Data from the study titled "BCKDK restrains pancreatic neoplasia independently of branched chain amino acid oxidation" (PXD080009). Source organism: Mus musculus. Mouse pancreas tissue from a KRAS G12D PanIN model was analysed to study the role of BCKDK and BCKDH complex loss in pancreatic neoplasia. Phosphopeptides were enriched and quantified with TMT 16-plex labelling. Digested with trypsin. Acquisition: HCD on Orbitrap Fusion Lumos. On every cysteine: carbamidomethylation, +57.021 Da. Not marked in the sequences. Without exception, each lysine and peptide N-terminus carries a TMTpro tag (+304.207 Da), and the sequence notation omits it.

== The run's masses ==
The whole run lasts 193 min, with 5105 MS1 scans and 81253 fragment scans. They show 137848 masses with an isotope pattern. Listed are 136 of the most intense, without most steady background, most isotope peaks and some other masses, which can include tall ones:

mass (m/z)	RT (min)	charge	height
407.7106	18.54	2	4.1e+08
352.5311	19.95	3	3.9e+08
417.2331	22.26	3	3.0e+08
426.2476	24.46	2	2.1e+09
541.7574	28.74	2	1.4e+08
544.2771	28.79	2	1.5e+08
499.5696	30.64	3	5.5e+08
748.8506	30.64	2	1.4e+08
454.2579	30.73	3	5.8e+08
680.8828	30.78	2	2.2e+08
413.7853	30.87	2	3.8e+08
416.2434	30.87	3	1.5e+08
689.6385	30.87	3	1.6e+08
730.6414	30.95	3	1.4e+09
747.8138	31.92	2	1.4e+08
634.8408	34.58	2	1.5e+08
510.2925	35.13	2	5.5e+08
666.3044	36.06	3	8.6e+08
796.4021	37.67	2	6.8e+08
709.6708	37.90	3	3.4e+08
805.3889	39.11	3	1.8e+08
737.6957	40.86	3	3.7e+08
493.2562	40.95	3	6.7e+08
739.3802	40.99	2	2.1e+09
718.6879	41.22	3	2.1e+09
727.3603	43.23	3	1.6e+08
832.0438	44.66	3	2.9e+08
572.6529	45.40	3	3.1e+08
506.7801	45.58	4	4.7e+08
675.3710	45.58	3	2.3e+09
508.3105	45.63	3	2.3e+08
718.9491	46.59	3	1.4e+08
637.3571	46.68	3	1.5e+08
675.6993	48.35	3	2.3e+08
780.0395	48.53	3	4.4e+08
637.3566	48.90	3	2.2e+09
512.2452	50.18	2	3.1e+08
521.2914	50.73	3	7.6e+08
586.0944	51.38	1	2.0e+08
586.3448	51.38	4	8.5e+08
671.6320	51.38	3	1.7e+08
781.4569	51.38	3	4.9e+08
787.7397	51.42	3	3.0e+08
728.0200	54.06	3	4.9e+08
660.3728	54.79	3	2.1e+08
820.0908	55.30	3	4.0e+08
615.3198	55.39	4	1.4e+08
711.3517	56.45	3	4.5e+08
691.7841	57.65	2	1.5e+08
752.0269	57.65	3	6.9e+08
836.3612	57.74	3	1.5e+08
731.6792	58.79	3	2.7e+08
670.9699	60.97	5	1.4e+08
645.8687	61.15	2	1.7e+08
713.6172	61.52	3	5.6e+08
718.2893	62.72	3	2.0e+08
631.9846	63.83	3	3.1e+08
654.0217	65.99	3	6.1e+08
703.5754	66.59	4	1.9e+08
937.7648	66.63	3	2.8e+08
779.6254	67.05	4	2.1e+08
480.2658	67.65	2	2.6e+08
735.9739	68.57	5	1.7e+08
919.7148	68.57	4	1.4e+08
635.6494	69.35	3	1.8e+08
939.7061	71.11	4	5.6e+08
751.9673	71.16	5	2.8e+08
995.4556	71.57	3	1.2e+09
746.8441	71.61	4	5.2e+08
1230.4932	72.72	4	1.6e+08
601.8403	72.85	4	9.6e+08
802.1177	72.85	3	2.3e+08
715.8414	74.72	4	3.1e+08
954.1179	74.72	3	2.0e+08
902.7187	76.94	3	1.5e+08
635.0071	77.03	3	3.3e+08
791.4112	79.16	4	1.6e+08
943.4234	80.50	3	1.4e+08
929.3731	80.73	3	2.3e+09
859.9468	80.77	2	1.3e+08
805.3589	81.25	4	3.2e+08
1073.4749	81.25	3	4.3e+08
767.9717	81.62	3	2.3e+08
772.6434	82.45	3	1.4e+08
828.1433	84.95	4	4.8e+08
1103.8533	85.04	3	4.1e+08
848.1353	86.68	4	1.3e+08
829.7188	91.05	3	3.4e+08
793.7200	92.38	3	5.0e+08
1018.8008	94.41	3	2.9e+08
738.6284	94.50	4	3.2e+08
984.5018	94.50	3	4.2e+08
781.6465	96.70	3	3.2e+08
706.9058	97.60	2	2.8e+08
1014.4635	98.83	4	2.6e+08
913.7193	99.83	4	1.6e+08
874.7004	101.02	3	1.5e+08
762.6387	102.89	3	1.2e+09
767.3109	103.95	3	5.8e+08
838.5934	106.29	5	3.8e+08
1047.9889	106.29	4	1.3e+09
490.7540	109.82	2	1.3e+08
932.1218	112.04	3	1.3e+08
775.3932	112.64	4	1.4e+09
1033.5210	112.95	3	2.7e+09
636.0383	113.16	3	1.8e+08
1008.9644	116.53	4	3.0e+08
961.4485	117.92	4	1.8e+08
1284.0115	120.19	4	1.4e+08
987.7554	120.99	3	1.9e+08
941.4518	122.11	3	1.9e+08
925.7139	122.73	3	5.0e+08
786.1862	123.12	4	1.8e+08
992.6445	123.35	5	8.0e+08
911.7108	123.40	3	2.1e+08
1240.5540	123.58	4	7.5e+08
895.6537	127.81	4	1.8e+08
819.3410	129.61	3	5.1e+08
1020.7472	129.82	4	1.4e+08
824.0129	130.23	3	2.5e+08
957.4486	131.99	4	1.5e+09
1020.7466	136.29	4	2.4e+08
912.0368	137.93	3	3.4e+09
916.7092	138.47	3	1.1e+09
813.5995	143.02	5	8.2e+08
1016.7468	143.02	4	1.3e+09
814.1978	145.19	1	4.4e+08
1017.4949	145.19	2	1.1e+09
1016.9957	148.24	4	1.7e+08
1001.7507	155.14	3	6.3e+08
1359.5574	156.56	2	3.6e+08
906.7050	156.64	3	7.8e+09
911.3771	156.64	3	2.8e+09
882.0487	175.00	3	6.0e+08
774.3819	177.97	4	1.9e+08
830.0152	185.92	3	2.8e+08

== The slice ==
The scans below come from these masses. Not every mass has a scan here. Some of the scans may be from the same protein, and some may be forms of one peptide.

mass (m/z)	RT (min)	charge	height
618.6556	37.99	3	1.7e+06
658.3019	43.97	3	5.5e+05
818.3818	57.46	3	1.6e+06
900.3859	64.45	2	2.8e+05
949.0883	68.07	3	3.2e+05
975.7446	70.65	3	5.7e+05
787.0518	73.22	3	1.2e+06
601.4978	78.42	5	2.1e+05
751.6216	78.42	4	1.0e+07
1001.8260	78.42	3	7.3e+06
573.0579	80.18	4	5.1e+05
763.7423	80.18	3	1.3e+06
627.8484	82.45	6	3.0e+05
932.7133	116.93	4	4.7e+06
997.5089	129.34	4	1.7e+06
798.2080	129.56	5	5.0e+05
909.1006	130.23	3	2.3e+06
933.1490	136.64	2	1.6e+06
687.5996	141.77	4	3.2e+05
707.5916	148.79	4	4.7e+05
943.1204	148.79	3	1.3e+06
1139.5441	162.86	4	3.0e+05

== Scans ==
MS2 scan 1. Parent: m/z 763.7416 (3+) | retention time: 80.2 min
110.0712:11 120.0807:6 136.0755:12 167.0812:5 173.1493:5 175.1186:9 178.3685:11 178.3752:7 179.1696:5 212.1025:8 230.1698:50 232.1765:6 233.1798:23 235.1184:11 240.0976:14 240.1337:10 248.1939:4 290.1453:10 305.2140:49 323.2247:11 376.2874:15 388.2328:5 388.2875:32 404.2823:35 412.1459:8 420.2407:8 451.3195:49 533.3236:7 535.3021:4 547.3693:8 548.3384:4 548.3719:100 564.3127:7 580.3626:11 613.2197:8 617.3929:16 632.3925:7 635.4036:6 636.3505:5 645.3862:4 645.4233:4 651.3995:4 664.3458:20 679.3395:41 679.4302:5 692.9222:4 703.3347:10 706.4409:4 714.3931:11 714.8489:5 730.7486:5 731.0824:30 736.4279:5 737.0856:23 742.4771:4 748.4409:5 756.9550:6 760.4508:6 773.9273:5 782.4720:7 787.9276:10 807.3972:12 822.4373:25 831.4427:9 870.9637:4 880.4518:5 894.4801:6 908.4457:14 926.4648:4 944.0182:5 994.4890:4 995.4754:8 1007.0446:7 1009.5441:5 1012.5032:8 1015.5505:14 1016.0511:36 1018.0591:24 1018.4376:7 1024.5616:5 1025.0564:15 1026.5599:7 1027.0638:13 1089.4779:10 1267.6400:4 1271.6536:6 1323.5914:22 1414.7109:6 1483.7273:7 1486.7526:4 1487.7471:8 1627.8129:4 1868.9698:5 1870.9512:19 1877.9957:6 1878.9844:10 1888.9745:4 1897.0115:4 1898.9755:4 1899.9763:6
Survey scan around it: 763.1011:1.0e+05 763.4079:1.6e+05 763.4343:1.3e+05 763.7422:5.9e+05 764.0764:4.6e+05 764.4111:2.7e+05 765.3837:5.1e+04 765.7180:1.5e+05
Fragment assignments: imm(F) (120.0807) | whole tag (305.2140) | a1 (376.2874) | b1 (404.2823) | y1 (451.3195) | y2 (548.3719) | b2 (564.3127) | y3-H3PO4 (617.3929) | b3 (679.3395) | y7-H3PO4++ (692.9222) | b7++ (714.3931) | precursor-H3PO4+++ (731.0824) | y8-H3PO4++ (756.9550) | b8++ (787.9276) | b4 (807.3972) | b9-H3PO4++ (822.4373) | b10-H3PO4++ (870.9637) | a5 (880.4518) | y10-H3PO4++ (894.4801) | b5 (908.4457) | b6 (995.4754)
Proposed peptides: {"VCDQTSKFS(ph)PK": "good", "VCDQTS(ph)KFSPK": "speculative"}
Too few site-determining ions to place the modification firmly.

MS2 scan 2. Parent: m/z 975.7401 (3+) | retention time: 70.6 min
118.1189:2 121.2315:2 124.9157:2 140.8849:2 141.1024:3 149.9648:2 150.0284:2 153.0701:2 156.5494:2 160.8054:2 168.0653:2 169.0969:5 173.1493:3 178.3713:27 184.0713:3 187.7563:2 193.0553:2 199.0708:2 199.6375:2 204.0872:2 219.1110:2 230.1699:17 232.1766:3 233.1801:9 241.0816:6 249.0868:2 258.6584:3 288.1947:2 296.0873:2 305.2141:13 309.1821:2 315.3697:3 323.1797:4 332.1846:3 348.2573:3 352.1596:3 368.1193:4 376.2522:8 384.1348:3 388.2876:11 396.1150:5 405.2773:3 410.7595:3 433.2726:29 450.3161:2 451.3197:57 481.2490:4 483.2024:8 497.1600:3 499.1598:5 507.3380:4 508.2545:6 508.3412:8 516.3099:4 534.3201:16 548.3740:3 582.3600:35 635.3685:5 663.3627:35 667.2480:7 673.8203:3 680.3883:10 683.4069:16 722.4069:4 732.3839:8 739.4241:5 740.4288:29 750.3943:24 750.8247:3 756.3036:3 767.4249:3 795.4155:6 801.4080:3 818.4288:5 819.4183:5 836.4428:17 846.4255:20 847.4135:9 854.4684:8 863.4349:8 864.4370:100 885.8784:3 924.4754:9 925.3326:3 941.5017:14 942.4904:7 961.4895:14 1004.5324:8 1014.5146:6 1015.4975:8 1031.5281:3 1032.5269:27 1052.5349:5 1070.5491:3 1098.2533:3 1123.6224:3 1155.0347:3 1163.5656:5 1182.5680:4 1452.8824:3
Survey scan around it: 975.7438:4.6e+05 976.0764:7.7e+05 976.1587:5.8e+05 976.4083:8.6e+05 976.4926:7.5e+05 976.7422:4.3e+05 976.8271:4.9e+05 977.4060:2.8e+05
Fragment assignments: int(PA-CO) (141.1024) | int(PA) (169.0969) | whole tag (305.2141) | a1 (405.2773) | b1 (433.2726) | y1 (451.3197) | b2-H2O (516.3099) | b2 (534.3201) | y2 (582.3600) | a3 (635.3685) | b3 (663.3627) | y3 (683.4069) | b4-H2O (732.3839) | y4 (740.4288) | b4 (750.3943) | a5 (836.4428) | b5-H2O (846.4255) | b5-NH3 (847.4135) | y5 (854.4684) | b5 (864.4370) | y6-NH3 (924.4754) | y6 (941.5017) | b6 (961.4895) | a7 (1004.5324) | b7-H2O (1014.5146) | b7-NH3 (1015.4975) | b7 (1032.5269) | y7-H2O (1052.5349) | y7 (1070.5491) | b8 (1163.5656) | y8-NH3 (1182.5680)
Proposed peptides: {"QTESNPAMS(ph)NS(ph)DEESNGTMK": "firm"}

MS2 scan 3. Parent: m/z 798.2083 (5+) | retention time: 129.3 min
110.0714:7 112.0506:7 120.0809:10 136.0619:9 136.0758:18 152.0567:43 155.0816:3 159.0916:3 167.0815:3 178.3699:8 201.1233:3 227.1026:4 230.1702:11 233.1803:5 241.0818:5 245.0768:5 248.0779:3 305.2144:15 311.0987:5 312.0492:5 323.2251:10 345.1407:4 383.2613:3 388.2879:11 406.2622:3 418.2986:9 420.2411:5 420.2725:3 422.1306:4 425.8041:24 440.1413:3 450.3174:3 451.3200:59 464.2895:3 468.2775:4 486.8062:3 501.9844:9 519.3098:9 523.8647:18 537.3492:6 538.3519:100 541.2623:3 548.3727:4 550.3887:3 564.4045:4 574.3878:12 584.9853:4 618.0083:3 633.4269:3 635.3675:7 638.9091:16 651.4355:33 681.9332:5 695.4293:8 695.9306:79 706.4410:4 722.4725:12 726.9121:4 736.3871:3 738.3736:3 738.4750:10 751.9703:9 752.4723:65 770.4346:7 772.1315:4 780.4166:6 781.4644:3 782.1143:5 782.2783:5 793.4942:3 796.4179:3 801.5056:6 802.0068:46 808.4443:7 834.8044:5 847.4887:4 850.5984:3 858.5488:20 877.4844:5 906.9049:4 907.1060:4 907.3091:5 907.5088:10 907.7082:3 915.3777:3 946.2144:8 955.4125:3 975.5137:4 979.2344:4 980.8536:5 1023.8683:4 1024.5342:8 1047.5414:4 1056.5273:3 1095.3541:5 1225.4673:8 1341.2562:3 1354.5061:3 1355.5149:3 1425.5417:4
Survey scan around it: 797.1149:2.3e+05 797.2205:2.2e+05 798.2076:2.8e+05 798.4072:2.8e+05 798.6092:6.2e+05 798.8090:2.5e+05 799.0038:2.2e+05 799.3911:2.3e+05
Fragment assignments: imm(H) (110.0714) | imm(F) (120.0809) | int(VT) (201.1233) | int(DE) (245.0768) | whole tag (305.2144) | int(TEN) (345.1407) | b1 (418.2986) | b2++ (425.8041) | y1 (451.3200) | b4++ (523.8647) | y2 (538.3519) | int(PVTEN) (541.2623) | b5++ (574.3878) | y3-H2O (633.4269) | b6++ (638.9091) | y3 (651.4355) | b7++ (695.9306) | y4 (722.4725) | b8++ (752.4723) | b16+++ (781.4644) | b9-NH3++ (793.4942) | b9++ (802.0068) | b17+++ (834.8044) | b2 (850.5984) | b10++ (858.5488) | b18+++ (877.4844)
Proposed peptides: {"IKPVTENLVLPSHTGFCQS(ph)S(ph)GDEALSK": "speculative", "IKPVTENLVLPS(ph)HTGFCQS(ph)SGDEALSK": "speculative", "IKPVTENLVLPS(ph)HTGFCQSS(ph)GDEALSK": "speculative", "IKPVTENLVLPSHT(ph)GFCQS(ph)SGDEALSK": "speculative"}
Too few site-determining ions to place the modification firmly.

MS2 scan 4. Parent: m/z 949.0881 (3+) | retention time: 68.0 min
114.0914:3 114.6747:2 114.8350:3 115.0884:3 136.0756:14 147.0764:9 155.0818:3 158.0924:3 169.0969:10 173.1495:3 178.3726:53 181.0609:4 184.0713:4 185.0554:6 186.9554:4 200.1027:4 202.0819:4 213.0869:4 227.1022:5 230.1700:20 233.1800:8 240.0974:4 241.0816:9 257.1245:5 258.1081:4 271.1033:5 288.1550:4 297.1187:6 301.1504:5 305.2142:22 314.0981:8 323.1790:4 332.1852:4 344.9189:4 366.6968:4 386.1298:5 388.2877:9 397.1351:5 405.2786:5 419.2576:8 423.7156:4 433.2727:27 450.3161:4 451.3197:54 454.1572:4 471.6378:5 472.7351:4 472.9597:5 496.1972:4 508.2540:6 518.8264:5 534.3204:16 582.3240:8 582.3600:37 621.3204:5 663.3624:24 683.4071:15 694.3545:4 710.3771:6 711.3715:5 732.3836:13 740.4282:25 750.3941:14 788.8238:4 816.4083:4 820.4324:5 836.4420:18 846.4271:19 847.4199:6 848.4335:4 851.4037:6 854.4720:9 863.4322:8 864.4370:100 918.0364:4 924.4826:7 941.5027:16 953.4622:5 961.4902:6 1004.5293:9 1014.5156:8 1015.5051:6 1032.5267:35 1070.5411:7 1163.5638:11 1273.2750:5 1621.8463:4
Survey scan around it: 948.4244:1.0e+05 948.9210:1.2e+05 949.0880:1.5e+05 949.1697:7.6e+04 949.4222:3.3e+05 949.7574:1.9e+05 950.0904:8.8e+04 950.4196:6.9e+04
Relative to scan 2, the neutral mass is about 79.96 Da lighter. The peaks in common include that scan's b8, y1, y2, y3, y4, y5, y6 and y7.
Fragment assignments: int(PA) (169.0969) | int(SN-H2O) (184.0713) | int(SN) (202.0819) | whole tag (305.2142) | a1 (405.2786) | b1 (433.2727) | y1 (451.3197) | b2 (534.3204) | y2 (582.3600) | b3 (663.3624) | y3 (683.4071) | b4-H2O (732.3836) | y4 (740.4282) | b4 (750.3941) | a5 (836.4420) | b5-H2O (846.4271) | y5 (854.4720) | b5 (864.4370) | y6-NH3 (924.4826) | y6 (941.5027) | b6 (961.4902) | a7 (1004.5293) | b7-H2O (1014.5156) | b7-NH3 (1015.5051) | b7 (1032.5267) | y7 (1070.5411) | b8 (1163.5638)
Proposed peptides: {"QTESNPAMS(ph)NSDEESNGTMK": "tentative", "QTESNPAMSNS(ph)DEESNGTMK": "tentative"}
Too few site-determining ions to place the modification firmly.

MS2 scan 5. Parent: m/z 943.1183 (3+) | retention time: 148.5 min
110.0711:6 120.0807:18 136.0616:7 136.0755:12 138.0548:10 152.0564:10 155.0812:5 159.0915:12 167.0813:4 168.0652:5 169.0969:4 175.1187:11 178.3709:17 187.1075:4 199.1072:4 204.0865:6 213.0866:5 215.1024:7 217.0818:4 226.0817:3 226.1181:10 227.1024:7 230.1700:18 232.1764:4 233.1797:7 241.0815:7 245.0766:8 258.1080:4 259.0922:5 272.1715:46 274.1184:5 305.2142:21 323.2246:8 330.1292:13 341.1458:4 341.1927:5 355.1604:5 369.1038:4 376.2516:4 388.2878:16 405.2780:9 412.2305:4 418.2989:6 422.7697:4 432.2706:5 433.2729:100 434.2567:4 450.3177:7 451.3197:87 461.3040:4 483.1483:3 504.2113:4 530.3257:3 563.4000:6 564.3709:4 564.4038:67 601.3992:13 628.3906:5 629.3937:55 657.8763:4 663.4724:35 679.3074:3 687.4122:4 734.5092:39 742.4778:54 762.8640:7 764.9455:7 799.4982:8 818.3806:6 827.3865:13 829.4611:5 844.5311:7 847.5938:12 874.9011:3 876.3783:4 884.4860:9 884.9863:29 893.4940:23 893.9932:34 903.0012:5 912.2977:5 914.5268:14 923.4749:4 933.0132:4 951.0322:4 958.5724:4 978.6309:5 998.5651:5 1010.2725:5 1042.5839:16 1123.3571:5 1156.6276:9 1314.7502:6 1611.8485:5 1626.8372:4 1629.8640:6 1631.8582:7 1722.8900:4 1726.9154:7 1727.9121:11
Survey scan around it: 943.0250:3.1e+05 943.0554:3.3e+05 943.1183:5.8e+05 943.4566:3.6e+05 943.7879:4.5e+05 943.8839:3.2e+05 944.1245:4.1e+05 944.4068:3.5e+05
Fragment assignments: int(DE-CO) (217.0818) | int(DE) (245.0766) | whole tag (305.2142) | a1 (405.2780) | b1 (433.2729) | y1 (451.3197) | b2 (530.3257) | y2 (564.4038) | a3 (601.3992) | b3 (629.3937) | y3 (663.4724) | y4 (734.5092) | b4 (742.4778) | b5 (799.4982) | y5 (847.5938) | b6 (914.5268) | y6 (978.6309) | b7 (1042.5839) | b8 (1156.6276)
Proposed peptides: {"QPVIGDQNS(ph)DS(ph)DEMLAVLK": "firm"}

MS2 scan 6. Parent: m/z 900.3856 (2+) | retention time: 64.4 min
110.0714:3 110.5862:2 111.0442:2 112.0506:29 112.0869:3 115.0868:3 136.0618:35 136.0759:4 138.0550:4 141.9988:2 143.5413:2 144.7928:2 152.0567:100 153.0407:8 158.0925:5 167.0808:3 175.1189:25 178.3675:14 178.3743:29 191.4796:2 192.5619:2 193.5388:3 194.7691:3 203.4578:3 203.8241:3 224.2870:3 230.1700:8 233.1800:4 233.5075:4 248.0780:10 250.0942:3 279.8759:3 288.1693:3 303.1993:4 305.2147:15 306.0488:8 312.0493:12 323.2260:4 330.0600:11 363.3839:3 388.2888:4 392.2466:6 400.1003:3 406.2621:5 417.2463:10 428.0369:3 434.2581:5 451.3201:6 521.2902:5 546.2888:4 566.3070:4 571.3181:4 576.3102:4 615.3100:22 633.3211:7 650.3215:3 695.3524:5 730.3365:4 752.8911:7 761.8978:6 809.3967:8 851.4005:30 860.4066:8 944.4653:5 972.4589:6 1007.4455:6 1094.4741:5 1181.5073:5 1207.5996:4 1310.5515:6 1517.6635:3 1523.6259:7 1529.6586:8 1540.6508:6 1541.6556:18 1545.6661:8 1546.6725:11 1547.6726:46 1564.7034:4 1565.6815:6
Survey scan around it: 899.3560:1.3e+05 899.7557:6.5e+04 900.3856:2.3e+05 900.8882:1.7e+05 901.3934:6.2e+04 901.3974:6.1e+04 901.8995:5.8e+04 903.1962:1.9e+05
Fragment assignments: imm(R-NH3) (112.0869) | imm(Y) (136.0759) | y1-NH3 (158.0925) | y1 (175.1189) | whole tag (305.2147) | b1 (392.2466) | y3 (417.2463) | b2 (521.2902) | y4 (546.2888) | y5-H3PO4 (615.3100) | b4 (695.3524) | y6-H3PO4 (730.3365) | b5 (809.3967) | precursor-H3PO4++ (851.4005) | a6 (944.4653) | b6 (972.4589) | y8-H3PO4 (1007.4455) | y9-H3PO4 (1094.4741) | y10-H3PO4 (1181.5073) | y11-H3PO4 (1310.5515)
Proposed peptides: {"SESSNYDS(ph)ELER": "firm"}

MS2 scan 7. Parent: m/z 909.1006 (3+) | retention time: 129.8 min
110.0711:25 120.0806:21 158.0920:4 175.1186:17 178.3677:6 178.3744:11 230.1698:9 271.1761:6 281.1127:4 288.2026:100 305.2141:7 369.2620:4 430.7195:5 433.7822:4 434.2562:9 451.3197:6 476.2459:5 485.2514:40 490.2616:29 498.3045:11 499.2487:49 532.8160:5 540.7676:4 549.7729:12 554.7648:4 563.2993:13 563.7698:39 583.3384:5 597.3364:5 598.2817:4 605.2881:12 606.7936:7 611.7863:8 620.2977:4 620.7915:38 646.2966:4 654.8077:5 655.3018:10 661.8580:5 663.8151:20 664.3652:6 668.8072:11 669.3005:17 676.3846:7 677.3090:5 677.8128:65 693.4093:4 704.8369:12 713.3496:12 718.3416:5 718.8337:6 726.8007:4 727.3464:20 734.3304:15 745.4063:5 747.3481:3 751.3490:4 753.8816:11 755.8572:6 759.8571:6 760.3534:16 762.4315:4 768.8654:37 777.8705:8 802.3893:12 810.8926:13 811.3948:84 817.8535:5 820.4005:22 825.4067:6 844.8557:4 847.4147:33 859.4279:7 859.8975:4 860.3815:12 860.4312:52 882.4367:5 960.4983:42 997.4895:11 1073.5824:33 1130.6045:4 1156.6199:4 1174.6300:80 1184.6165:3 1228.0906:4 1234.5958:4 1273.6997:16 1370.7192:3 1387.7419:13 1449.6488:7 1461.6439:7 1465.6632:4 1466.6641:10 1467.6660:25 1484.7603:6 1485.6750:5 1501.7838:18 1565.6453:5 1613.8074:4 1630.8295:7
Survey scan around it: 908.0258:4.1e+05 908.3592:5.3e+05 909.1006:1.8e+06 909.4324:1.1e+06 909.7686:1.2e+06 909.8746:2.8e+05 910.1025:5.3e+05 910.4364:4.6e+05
Fragment assignments: imm(H) (110.0711) | y1-NH3 (158.0920) | y1 (175.1186) | y2-NH3 (271.1761) | y2 (288.2026) | whole tag (305.2141) | b1 (434.2562) | y4 (490.2616) | b6-H3PO4++ (499.2487) | b2 (563.2993) | b7-H3PO4++ (563.7698) | y5 (605.2881) | b8-H3PO4++ (620.7915) | b3 (676.3846) | b9-H3PO4++ (677.8128) | b9++ (726.8007) | b10-H3PO4++ (727.3464) | y6 (734.3304) | b4-H3PO4 (745.4063) | b11-H3PO4++ (777.8705) | b11-H2O++ (817.8535) | y7 (847.4147) | b5-H3PO4 (860.4312) | y8 (960.4983) | b6-H3PO4 (997.4895) | y9 (1073.5824) | y10-H2O (1156.6199) | y10 (1174.6300) | y11 (1273.6997) | y12-NH3 (1370.7192) | y12 (1387.7419) | y13-NH3 (1484.7603) | y13 (1501.7838) | y14-NH3 (1613.8074) | y14 (1630.8295)
Proposed peptides: {"EEIS(ph)DHENNVTILLEDSDLR": "firm"}

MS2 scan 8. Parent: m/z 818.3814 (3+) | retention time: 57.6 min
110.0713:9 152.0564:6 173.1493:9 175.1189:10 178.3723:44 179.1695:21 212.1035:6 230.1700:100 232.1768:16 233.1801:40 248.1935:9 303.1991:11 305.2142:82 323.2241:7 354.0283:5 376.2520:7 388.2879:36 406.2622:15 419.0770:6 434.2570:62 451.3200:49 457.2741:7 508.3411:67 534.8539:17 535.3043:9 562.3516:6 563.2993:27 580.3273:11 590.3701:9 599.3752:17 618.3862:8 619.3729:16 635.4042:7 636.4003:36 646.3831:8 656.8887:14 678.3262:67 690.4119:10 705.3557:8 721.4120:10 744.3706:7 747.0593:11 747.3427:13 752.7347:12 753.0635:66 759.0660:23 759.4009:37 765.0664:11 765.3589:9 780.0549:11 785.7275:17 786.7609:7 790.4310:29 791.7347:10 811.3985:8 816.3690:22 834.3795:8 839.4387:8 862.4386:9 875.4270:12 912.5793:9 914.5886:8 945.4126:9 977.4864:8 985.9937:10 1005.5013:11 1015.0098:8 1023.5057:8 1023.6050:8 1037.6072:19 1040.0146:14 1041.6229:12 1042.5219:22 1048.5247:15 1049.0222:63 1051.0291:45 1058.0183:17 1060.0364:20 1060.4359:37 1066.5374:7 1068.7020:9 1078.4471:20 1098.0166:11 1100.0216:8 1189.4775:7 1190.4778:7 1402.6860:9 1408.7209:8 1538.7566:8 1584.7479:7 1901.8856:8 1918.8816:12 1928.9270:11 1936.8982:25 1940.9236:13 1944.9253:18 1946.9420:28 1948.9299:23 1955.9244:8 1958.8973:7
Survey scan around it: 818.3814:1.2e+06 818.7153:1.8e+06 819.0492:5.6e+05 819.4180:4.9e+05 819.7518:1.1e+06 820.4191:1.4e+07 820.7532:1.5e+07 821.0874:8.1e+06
Fragment assignments: whole tag (305.2142) | a1 (406.2622) | b1 (434.2570) | y1 (451.3200) | y2 (508.3411) | y4++ (534.8539) | a2 (535.3043) | b2 (563.2993) | y5-H2O++ (590.3701) | y5++ (599.3752) | y3-H2O (618.3862) | y3-NH3 (619.3729) | y3 (636.4003) | y6++ (656.8887) | b3 (678.3262) | int(EKQ) (690.4119) | y7++ (721.4120) | b4-H3PO4 (747.3427) | precursor-H3PO4+++ (785.7275) | y4 (1068.7020)
Proposed peptides: {"EEDS(ph)S(ph)EDEKQGK": "firm"}

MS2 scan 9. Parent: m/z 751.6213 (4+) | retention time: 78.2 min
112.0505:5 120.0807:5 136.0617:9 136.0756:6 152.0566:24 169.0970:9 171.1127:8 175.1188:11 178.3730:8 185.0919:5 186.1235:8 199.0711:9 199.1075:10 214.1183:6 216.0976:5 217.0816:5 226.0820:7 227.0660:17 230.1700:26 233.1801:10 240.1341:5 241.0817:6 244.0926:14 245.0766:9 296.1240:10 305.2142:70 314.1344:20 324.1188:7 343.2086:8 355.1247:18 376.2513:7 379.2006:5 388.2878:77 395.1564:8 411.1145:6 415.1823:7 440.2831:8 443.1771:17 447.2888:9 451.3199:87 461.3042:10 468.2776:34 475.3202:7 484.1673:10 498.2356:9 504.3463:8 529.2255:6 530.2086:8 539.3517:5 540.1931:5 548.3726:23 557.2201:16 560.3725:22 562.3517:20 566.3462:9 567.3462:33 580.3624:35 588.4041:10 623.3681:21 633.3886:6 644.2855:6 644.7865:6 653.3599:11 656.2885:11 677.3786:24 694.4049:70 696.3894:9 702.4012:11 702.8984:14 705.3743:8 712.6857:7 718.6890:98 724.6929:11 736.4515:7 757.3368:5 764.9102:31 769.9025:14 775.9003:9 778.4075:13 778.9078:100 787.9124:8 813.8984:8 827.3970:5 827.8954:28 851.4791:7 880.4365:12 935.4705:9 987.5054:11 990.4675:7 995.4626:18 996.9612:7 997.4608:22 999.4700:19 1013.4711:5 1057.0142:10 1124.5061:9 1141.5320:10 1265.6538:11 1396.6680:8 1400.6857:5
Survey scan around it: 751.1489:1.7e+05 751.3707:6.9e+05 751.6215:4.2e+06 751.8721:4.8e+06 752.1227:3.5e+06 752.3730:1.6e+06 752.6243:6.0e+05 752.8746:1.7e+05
Fragment assignments: imm(Y) (136.0756) | int(PTD-H2O) (296.1240) | whole tag (305.2142) | int(PTD) (314.1344) | a1 (440.2831) | int(PTDE) (443.1771) | y1 (451.3199) | b1 (468.2776) | a2 (539.3517) | int(PTDEN) (557.2201) | y2-H2O (562.3517) | b2 (567.3462) | y2 (580.3624) | int(PTDENV) (656.2885) | y3-NH3 (677.3786) | y3 (694.4049) | b3 (696.3894) | b8-H3PO4++ (778.9078) | b8++ (827.8954) | b5-H3PO4 (880.4365) | b11-H3PO4++ (935.4705) | b6-H3PO4 (995.4626) | b13-H3PO4++ (1057.0142) | b7-H3PO4 (1124.5061)
Proposed peptides: {"YVES(ph)DDEKPTDENVNEK": "firm"}

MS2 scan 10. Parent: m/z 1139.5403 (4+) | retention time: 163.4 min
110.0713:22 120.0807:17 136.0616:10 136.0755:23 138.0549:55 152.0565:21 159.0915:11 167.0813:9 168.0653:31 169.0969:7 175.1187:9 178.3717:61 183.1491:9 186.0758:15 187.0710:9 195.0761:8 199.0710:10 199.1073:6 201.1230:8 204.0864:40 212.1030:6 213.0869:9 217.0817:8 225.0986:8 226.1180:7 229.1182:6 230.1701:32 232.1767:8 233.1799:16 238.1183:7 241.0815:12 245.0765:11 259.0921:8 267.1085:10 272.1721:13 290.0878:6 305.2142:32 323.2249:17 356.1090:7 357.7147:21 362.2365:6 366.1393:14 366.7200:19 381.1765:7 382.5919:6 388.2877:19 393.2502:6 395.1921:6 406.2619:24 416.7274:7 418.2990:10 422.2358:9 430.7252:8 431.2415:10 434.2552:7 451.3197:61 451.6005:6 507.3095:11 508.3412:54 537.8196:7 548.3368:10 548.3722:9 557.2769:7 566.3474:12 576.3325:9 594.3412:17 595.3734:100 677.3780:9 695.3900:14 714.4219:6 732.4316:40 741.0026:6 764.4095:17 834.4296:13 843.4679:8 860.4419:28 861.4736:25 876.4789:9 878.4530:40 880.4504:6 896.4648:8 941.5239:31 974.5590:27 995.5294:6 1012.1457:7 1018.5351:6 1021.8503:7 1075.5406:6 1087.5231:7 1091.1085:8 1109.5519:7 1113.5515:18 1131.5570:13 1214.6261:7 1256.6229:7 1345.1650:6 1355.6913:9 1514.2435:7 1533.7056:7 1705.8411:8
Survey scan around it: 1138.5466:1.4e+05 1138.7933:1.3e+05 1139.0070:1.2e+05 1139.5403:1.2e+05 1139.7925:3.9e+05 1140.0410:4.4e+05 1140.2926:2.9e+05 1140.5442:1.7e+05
Fragment assignments: imm(H) (110.0713) | imm(F) (120.0807) | imm(Y) (136.0755) | imm(W) (159.0915) | int(PA) (169.0969) | int(DA) (187.0710) | int(TD-H2O) (199.0710) | int(VT) (201.1230) | int(NP) (212.1030) | int(PD) (213.0869) | int(TD) (217.0817) | int(HS) (225.0986) | int(EV) (229.1182) | int(EH) (267.1085) | whole tag (305.2142) | y4-H2O++ (357.7147) | y4++ (366.7200) | int(PAPD) (381.1765) | b1 (406.2619) | y5-H2O++ (422.2358) | y5++ (431.2415) | y1 (451.3197) | b2 (507.3095) | y2 (508.3412) | int(KD) (548.3368) | a3 (566.3474) | b3-H2O (576.3325) | b3 (594.3412) | y3 (595.3734) | b4-H2O (677.3780) | b4 (695.3900) | y4-H2O (714.4219) | y4 (732.4316) | b5-H2O (764.4095) | y5-H2O (843.4679) | y5 (861.4736) | b6-H2O (878.4530) | b6 (896.4648) | y6 (974.5590) | int(PDWYKD) (1109.5519) | y13 (1705.8411)
Proposed peptides: {"TTSTSNPS(ph)S(ph)PAPDWYKDFVTDTDAEVLEHSGK": "tentative", "TTSTS(ph)NPSS(ph)PAPDWYKDFVTDTDAEVLEHSGK": "speculative", "TTSTSNPSS(ph)PAPDWY(ph)KDFVTDTDAEVLEHSGK": "speculative", "TTSTSNPSS(ph)PAPDWYKDFVT(ph)DTDAEVLEHSGK": "speculative"}
Too few site-determining ions to place the modification firmly.

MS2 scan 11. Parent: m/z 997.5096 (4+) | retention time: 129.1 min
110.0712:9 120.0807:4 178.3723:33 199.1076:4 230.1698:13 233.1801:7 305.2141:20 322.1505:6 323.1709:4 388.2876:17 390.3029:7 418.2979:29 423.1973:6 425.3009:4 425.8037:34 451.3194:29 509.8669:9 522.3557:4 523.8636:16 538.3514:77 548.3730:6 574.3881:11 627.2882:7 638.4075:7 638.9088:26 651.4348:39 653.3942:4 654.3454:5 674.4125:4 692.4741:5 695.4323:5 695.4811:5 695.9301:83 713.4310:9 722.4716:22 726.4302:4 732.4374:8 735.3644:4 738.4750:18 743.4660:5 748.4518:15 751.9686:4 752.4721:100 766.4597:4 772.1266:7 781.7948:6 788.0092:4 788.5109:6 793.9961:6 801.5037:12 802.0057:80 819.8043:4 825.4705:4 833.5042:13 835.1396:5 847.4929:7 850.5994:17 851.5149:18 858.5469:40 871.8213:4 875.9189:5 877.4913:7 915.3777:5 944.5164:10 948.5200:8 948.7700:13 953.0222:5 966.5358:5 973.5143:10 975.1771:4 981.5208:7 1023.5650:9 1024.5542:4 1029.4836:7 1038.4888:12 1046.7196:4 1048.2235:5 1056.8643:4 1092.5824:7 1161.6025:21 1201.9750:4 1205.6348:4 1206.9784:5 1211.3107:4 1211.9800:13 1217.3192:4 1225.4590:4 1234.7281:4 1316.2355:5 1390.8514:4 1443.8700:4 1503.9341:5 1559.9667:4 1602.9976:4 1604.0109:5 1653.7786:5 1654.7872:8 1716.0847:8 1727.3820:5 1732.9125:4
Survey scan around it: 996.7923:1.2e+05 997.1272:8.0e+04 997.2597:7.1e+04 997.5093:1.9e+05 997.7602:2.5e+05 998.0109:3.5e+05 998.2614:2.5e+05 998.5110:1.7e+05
Fragment assignments: imm(H) (110.0712) | imm(F) (120.0807) | whole tag (305.2141) | int(PSH) (322.1505) | a1 (390.3029) | b1 (418.2979) | int(PSHT) (423.1973) | b2++ (425.8037) | y1 (451.3194) | b4++ (523.8636) | y2 (538.3514) | b5++ (574.3881) | int(PSHTGF) (627.2882) | b6++ (638.9088) | y3 (651.4348) | int(PVTENL) (654.3454) | b7++ (695.9301) | b14+++ (713.4310) | y4 (722.4716) | b15+++ (732.4374) | b8-H2O++ (743.4660) | b8++ (752.4721) | b9++ (802.0057) | y5-H2O (833.5042) | b2 (850.5994) | y5 (851.5149) | b10++ (858.5469) | b18+++ (877.4913) | y6 (966.5358) | y7 (1023.5650) | b4 (1046.7196) | y8-H3PO4 (1092.5824) | b7 (1390.8514) | b8 (1503.9341) | b9 (1602.9976) | b9 13C (1604.0109) | b10 (1716.0847)
Proposed peptides: {"IKPVTENLVLPSHTGFCQS(ph)S(ph)GDEALSK": "speculative", "IKPVTENLVLPS(ph)HTGFCQSS(ph)GDEALSK": "speculative", "IKPVTENLVLPSHT(ph)GFCQSS(ph)GDEALSK": "speculative", "IKPVTENLVLPS(ph)HTGFCQS(ph)SGDEALSK": "speculative"}
Too few site-determining ions to place the modification firmly.

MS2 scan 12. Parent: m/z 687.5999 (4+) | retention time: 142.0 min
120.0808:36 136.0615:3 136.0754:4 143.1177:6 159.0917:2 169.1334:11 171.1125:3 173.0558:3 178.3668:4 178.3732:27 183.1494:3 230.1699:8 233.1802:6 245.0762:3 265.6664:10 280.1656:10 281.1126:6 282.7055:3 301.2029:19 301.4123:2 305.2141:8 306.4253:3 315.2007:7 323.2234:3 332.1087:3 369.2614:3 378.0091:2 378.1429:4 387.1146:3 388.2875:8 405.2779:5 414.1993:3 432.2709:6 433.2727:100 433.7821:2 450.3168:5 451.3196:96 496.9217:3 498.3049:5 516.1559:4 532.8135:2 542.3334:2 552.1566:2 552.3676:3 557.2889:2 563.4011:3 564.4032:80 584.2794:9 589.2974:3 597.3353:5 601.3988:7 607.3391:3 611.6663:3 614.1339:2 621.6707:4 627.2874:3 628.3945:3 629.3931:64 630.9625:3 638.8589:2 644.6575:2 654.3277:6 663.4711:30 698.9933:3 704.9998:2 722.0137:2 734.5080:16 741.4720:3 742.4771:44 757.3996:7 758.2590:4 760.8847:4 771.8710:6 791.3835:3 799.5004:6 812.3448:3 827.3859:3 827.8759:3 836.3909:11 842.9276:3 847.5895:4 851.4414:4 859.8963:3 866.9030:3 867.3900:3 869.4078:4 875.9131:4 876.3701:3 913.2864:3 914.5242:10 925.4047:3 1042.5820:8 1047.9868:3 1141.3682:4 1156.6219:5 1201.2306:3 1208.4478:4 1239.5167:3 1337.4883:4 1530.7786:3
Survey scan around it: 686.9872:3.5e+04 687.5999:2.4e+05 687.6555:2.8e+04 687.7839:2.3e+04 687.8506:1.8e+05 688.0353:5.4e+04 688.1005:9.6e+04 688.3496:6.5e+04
Against scan 5, this peptide measures about 79.96 Da lighter. The peaks in common include scan 5's b6, b7, b8, y1, y2, y3, y4 and y5.
Fragment assignments: int(IG-CO) (143.1177) | int(IG) (171.1125) | int(GD) (173.0558) | int(DE) (245.0762) | y2++ (282.7055) | whole tag (305.2141) | a1 (405.2779) | int(IGDQ) (414.1993) | b1 (433.2727) | y1 (451.3196) | y2 (564.4032) | a3 (601.3988) | b3 (629.3931) | y3 (663.4711) | y4 (734.5080) | b4 (742.4771) | b5 (799.5004) | y5 (847.5895) | b6 (914.5242) | b7 (1042.5820) | b8 (1156.6219)
Proposed peptides: {"QPVIGDQNSDS(ph)DEMLAVLK": "fair", "QPVIGDQNS(ph)DSDEMLAVLK": "speculative"}
Too few site-determining ions to place the modification firmly.

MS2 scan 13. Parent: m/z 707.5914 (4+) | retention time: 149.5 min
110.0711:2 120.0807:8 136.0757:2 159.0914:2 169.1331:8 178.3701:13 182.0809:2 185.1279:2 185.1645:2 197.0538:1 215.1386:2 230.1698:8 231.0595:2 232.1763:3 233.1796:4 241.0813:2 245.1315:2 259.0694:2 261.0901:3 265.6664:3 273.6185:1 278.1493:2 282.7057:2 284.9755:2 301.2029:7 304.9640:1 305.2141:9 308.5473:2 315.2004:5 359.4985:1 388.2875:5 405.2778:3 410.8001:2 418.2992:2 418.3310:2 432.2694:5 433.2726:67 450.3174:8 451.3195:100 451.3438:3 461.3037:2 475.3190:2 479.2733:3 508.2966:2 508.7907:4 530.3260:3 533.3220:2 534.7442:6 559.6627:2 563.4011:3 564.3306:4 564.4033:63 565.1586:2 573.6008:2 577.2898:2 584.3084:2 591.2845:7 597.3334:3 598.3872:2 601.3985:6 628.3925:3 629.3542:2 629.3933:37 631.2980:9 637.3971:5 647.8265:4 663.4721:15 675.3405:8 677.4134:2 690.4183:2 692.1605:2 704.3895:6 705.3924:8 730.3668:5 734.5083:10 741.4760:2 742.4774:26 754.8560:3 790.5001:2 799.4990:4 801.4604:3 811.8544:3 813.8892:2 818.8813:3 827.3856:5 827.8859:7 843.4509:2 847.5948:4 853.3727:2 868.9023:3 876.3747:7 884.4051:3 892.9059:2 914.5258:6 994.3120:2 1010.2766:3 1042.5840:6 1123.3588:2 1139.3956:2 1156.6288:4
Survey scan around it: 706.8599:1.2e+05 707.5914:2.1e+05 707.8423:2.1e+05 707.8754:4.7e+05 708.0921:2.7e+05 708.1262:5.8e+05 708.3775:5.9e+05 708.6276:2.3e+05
The same neutral mass as scan 5, at another charge. Recurring here: scan 5's b6, b7, b8, y1, y2, y3, y4 and y5.
Fragment assignments: int(LA) (185.1279) | int(ML) (245.1315) | int(EM) (261.0901) | y2++ (282.7057) | whole tag (305.2141) | a1 (405.2778) | b1 (433.2726) | y1 (451.3195) | b2 (530.3260) | y2 (564.4033) | a3 (601.3985) | b3 (629.3933) | y3 (663.4721) | y4 (734.5083) | b4 (742.4774) | b5 (799.4990) | y5 (847.5948) | b6 (914.5258) | b7 (1042.5840) | b8 (1156.6288)
Proposed peptides: {"QPVIGDQNS(ph)DS(ph)DEMLAVLK": "firm"}

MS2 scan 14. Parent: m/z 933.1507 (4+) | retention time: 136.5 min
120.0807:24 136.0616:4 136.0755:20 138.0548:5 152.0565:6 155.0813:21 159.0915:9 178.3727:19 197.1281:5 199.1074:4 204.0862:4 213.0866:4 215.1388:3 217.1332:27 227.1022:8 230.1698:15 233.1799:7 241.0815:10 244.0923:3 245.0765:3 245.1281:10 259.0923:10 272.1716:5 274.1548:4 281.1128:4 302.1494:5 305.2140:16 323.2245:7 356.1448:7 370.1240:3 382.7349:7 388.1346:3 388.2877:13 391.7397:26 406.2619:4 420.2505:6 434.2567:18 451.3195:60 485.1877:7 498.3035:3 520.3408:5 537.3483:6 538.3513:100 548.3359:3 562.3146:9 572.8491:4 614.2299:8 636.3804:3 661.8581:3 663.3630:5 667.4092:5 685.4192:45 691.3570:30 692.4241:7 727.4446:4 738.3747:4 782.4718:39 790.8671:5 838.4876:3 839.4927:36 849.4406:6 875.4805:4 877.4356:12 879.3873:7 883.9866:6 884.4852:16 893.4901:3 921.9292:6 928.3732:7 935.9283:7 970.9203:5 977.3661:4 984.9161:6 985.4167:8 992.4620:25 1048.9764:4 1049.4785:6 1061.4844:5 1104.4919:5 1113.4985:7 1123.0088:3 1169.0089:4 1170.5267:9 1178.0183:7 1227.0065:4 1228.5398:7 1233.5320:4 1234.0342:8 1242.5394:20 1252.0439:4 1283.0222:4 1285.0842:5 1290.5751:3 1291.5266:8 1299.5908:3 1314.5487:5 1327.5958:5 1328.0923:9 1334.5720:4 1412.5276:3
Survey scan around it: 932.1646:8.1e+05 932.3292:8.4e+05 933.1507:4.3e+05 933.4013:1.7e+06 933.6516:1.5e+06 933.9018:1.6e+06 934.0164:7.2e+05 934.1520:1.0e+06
Fragment assignments: imm(F) (120.0807) | int(GP) (155.0813) | imm(W) (159.0915) | int(PE-CO) (199.1074) | int(PF-CO) (217.1332) | int(PE) (227.1022) | int(EE-H2O) (241.0815) | int(PF) (245.1281) | int(EE) (259.0923) | int(GPF) (302.1494) | whole tag (305.2140) | int(PEE) (356.1448) | int(EEE-H2O) (370.1240) | y4-H2O++ (382.7349) | int(EEE) (388.1346) | y4++ (391.7397) | a1 (406.2619) | y5++ (420.2505) | b1 (434.2567) | y1 (451.3195) | int(PEEE) (485.1877) | y2-H2O (520.3408) | y2 (538.3513) | b2 (562.3146) | int(PEEEE) (614.2299) | a3 (663.3630) | y3-H2O (667.4092) | y3 (685.4192) | b3 (691.3570) | y4 (782.4718) | y5 (839.4927) | a4 (849.4406) | b4 (877.4356) | b13-H3PO4++ (977.3661) | b5 (992.4620) | b6-H3PO4 (1061.4844)
Proposed peptides: {"EQEWDS(ph)S(ph)S(ph)DGTERLPEEEEIGPFSK": "tentative", "EQEWDS(ph)SS(ph)DGT(ph)ERLPEEEEIGPFSK": "speculative", "EQEWDSS(ph)S(ph)DGT(ph)ERLPEEEEIGPFSK": "speculative", "EQEWDS(ph)S(ph)SDGT(ph)ERLPEEEEIGPFSK": "speculative"}
Too few site-determining ions to place the modification firmly.

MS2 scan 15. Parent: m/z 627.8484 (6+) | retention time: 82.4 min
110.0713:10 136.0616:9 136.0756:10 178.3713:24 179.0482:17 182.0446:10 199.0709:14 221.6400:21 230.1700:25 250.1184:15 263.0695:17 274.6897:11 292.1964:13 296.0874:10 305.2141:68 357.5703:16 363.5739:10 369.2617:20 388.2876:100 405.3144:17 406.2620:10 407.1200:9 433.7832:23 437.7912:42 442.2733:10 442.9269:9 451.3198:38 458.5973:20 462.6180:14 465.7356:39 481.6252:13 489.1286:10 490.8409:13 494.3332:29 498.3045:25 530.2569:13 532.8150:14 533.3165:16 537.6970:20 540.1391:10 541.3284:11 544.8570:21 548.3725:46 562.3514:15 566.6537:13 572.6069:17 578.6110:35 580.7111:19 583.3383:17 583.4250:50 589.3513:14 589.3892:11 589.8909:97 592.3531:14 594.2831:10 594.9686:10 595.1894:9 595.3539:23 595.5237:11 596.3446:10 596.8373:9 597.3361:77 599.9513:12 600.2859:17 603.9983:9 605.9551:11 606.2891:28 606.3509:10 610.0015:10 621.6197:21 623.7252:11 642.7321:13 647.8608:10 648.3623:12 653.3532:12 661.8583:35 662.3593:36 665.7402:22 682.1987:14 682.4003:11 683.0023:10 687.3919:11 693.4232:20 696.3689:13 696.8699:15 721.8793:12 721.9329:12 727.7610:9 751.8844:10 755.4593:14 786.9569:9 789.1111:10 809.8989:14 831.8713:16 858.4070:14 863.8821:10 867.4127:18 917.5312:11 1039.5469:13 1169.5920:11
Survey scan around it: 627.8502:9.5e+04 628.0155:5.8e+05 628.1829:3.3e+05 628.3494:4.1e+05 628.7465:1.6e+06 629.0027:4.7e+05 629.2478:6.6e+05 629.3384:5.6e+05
Fragment assignments: imm(H) (110.0713) | b1++ (221.6400) | y2++ (274.6897) | b2+++ (292.1964) | whole tag (305.2141) | b4+++ (363.5739) | b2++ (437.7912) | b1 (442.2733) | y1 (451.3198) | y3++ (490.8409) | b3++ (494.3332) | y6+++ (537.6970) | b4++ (544.8570) | y2 (548.3725) | y7+++ (580.7111) | y5++ (589.8909) | y8+++ (623.7252) | y9+++ (642.7321) | b7-H3PO4++ (693.4232) | b8-H3PO4++ (721.9329)
Proposed peptides: {"HKLTLS(ph)DGES(ph)GEEKPTKPK": "good"}

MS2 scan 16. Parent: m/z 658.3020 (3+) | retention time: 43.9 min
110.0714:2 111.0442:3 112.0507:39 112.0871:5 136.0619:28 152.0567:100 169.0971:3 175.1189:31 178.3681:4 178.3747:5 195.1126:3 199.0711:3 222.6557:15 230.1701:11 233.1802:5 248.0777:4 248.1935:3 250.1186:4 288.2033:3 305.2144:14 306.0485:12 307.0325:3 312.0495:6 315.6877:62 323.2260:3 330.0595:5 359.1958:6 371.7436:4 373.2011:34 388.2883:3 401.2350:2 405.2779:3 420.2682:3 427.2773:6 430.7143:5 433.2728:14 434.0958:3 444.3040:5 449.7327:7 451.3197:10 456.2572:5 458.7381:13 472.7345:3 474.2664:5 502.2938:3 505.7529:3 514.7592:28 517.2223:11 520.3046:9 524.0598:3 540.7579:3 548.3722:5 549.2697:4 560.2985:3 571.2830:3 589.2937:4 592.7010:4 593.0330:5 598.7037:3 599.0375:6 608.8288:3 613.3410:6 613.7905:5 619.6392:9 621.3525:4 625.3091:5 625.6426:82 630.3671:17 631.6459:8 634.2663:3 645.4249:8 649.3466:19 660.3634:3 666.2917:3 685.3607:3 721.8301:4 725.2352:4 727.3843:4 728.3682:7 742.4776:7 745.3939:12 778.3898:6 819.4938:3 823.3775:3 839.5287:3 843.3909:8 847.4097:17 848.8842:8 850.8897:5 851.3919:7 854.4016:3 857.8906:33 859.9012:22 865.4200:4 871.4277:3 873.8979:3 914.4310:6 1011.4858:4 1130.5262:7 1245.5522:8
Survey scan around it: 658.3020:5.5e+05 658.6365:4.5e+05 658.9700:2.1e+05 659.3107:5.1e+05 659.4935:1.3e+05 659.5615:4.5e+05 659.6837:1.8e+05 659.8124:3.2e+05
Fragment assignments: imm(R-NH3) (112.0871) | int(PA) (169.0971) | y1 (175.1189) | y3++ (222.6557) | whole tag (305.2144) | y5++ (315.6877) | y6++ (373.2011) | a1 (405.2779) | y3-NH3 (427.2773) | y7++ (430.7143) | b1 (433.2728) | y3 (444.3040) | int(GELR) (456.2572) | b2-H2O (502.2938) | y9-H2O++ (505.7529) | y9++ (514.7592) | b2 (520.3046) | y10-H3PO4++ (549.2697) | y5-NH3 (613.3410) | y11-H3PO4++ (613.7905) | a3 (621.3525) | precursor-H3PO4+++ (625.6426) | y5 (630.3671) | b3 (649.3466) | y13-H3PO4++ (721.8301) | y6-H2O (727.3843) | y6-NH3 (728.3682) | y6 (745.3939) | b4 (778.3898) | y7-NH3 (843.3909) | b5-H3PO4 (847.4097) | y8-NH3 (914.4310) | y9-NH3 (1011.4858) | b8-H3PO4 (1130.5262) | b9-H3PO4 (1245.5522)
Proposed peptides: {"QSEES(ph)PADDGELRR": "firm"}

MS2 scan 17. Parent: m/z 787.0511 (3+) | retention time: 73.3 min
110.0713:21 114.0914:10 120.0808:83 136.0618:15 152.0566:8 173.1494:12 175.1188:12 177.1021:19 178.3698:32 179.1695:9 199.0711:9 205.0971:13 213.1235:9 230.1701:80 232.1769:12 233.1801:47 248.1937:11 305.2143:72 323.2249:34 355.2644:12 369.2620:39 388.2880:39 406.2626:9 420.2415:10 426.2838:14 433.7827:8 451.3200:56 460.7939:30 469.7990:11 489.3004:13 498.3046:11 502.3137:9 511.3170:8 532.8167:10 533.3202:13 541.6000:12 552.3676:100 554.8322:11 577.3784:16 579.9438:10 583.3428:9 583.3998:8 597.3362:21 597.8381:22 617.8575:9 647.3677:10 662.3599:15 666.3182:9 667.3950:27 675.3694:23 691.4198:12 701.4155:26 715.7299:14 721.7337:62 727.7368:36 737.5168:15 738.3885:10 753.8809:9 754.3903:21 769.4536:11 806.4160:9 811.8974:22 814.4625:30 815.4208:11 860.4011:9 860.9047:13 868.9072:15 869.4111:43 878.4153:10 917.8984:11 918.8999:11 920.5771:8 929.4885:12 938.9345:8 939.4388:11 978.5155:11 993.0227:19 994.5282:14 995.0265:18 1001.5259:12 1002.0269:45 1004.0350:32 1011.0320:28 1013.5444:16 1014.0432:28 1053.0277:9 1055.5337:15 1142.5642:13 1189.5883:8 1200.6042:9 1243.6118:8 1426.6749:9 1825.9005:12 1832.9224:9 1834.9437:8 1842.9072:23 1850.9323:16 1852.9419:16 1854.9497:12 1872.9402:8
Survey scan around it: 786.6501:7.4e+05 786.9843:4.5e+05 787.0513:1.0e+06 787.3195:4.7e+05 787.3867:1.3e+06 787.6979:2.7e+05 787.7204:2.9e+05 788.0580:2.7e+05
Fragment assignments: imm(F) (120.0808) | whole tag (305.2143) | b1++ (369.2620) | b2++ (426.2838) | y1 (451.3200) | b3-H3PO4++ (460.7939) | b4-H3PO4++ (511.3170) | y2 (552.3676) | b5-H3PO4++ (554.8322) | b6-H3PO4++ (583.3428) | y3 (667.3950) | b1 (737.5168) | precursor-H3PO4+++ (754.3903) | y4 (814.4625) | b3-H3PO4 (920.5771) | y5 (929.4885) | b3-NH3 (1001.5259) | y7-H3PO4 (1055.5337) | y8-H3PO4 (1142.5642) | y9-H3PO4 (1243.6118)
Proposed peptides: {"KNS(ph)TSGS(ph)DFDTK": "firm"}

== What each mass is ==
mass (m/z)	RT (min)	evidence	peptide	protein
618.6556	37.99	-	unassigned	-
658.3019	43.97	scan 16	QSEES(ph)PADDGELRR	Atrx
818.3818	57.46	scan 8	EEDS(ph)S(ph)EDEKQGK	Atrx
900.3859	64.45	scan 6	SESSNYDS(ph)ELER	Atrx
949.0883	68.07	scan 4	QTESNPAMS(ph)NSDEESNGTMK (site uncertain)	Atrx
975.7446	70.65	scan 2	QTESNPAMS(ph)NS(ph)DEESNGTMK	Atrx
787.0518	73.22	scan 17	KNS(ph)TSGS(ph)DFDTK	Atrx
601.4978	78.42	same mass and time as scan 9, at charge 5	YVES(ph)DDEKPTDENVNEK	Atrx
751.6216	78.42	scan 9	YVES(ph)DDEKPTDENVNEK	Atrx
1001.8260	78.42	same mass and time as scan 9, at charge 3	YVES(ph)DDEKPTDENVNEK	Atrx
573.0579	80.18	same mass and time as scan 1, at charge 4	VCDQTSKFS(ph)PK (site uncertain)	Atrx
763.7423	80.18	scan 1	VCDQTSKFS(ph)PK (site uncertain)	Atrx
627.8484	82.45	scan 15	HKLTLS(ph)DGES(ph)GEEKPTKPK	Atrx
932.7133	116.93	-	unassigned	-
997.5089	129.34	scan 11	IKPVTENLVLPSHTGFCQS(ph)S(ph)GDEALSK (site uncertain)	Atrx
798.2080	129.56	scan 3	IKPVTENLVLPSHTGFCQS(ph)S(ph)GDEALSK (only a guess)	Atrx, if the peptide is right
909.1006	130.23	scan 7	EEIS(ph)DHENNVTILLEDSDLR	Atrx
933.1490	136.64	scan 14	EQEWDS(ph)S(ph)S(ph)DGTERLPEEEEIGPFSK (site uncertain)	Atrx
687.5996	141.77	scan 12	QPVIGDQNSDS(ph)DEMLAVLK (site uncertain)	Atrx
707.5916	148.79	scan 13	QPVIGDQNS(ph)DS(ph)DEMLAVLK	Atrx
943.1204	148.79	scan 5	QPVIGDQNS(ph)DS(ph)DEMLAVLK	Atrx
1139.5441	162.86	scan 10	TTSTSNPS(ph)S(ph)PAPDWYKDFVTDTDAEVLEHSGK (only a guess)	Atrx, if the peptide is right

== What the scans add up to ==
- Scans 1, 2, 4, 5, 6, 7, 8, 9, 11, 12, 13, 14, 15, 16 and 17: 12 peptides of Transcriptional regulator ATRX (Atrx, Q61687). These scans cover residues 89-105, 307-317, 623-642, 655-674, 709-727, 764-775, 794-805, 825-836, 986-1010, 1205-1231, 1286-1299 and 1330-1348 of its 2476 residues. Scans 3 and 10 may belong here too.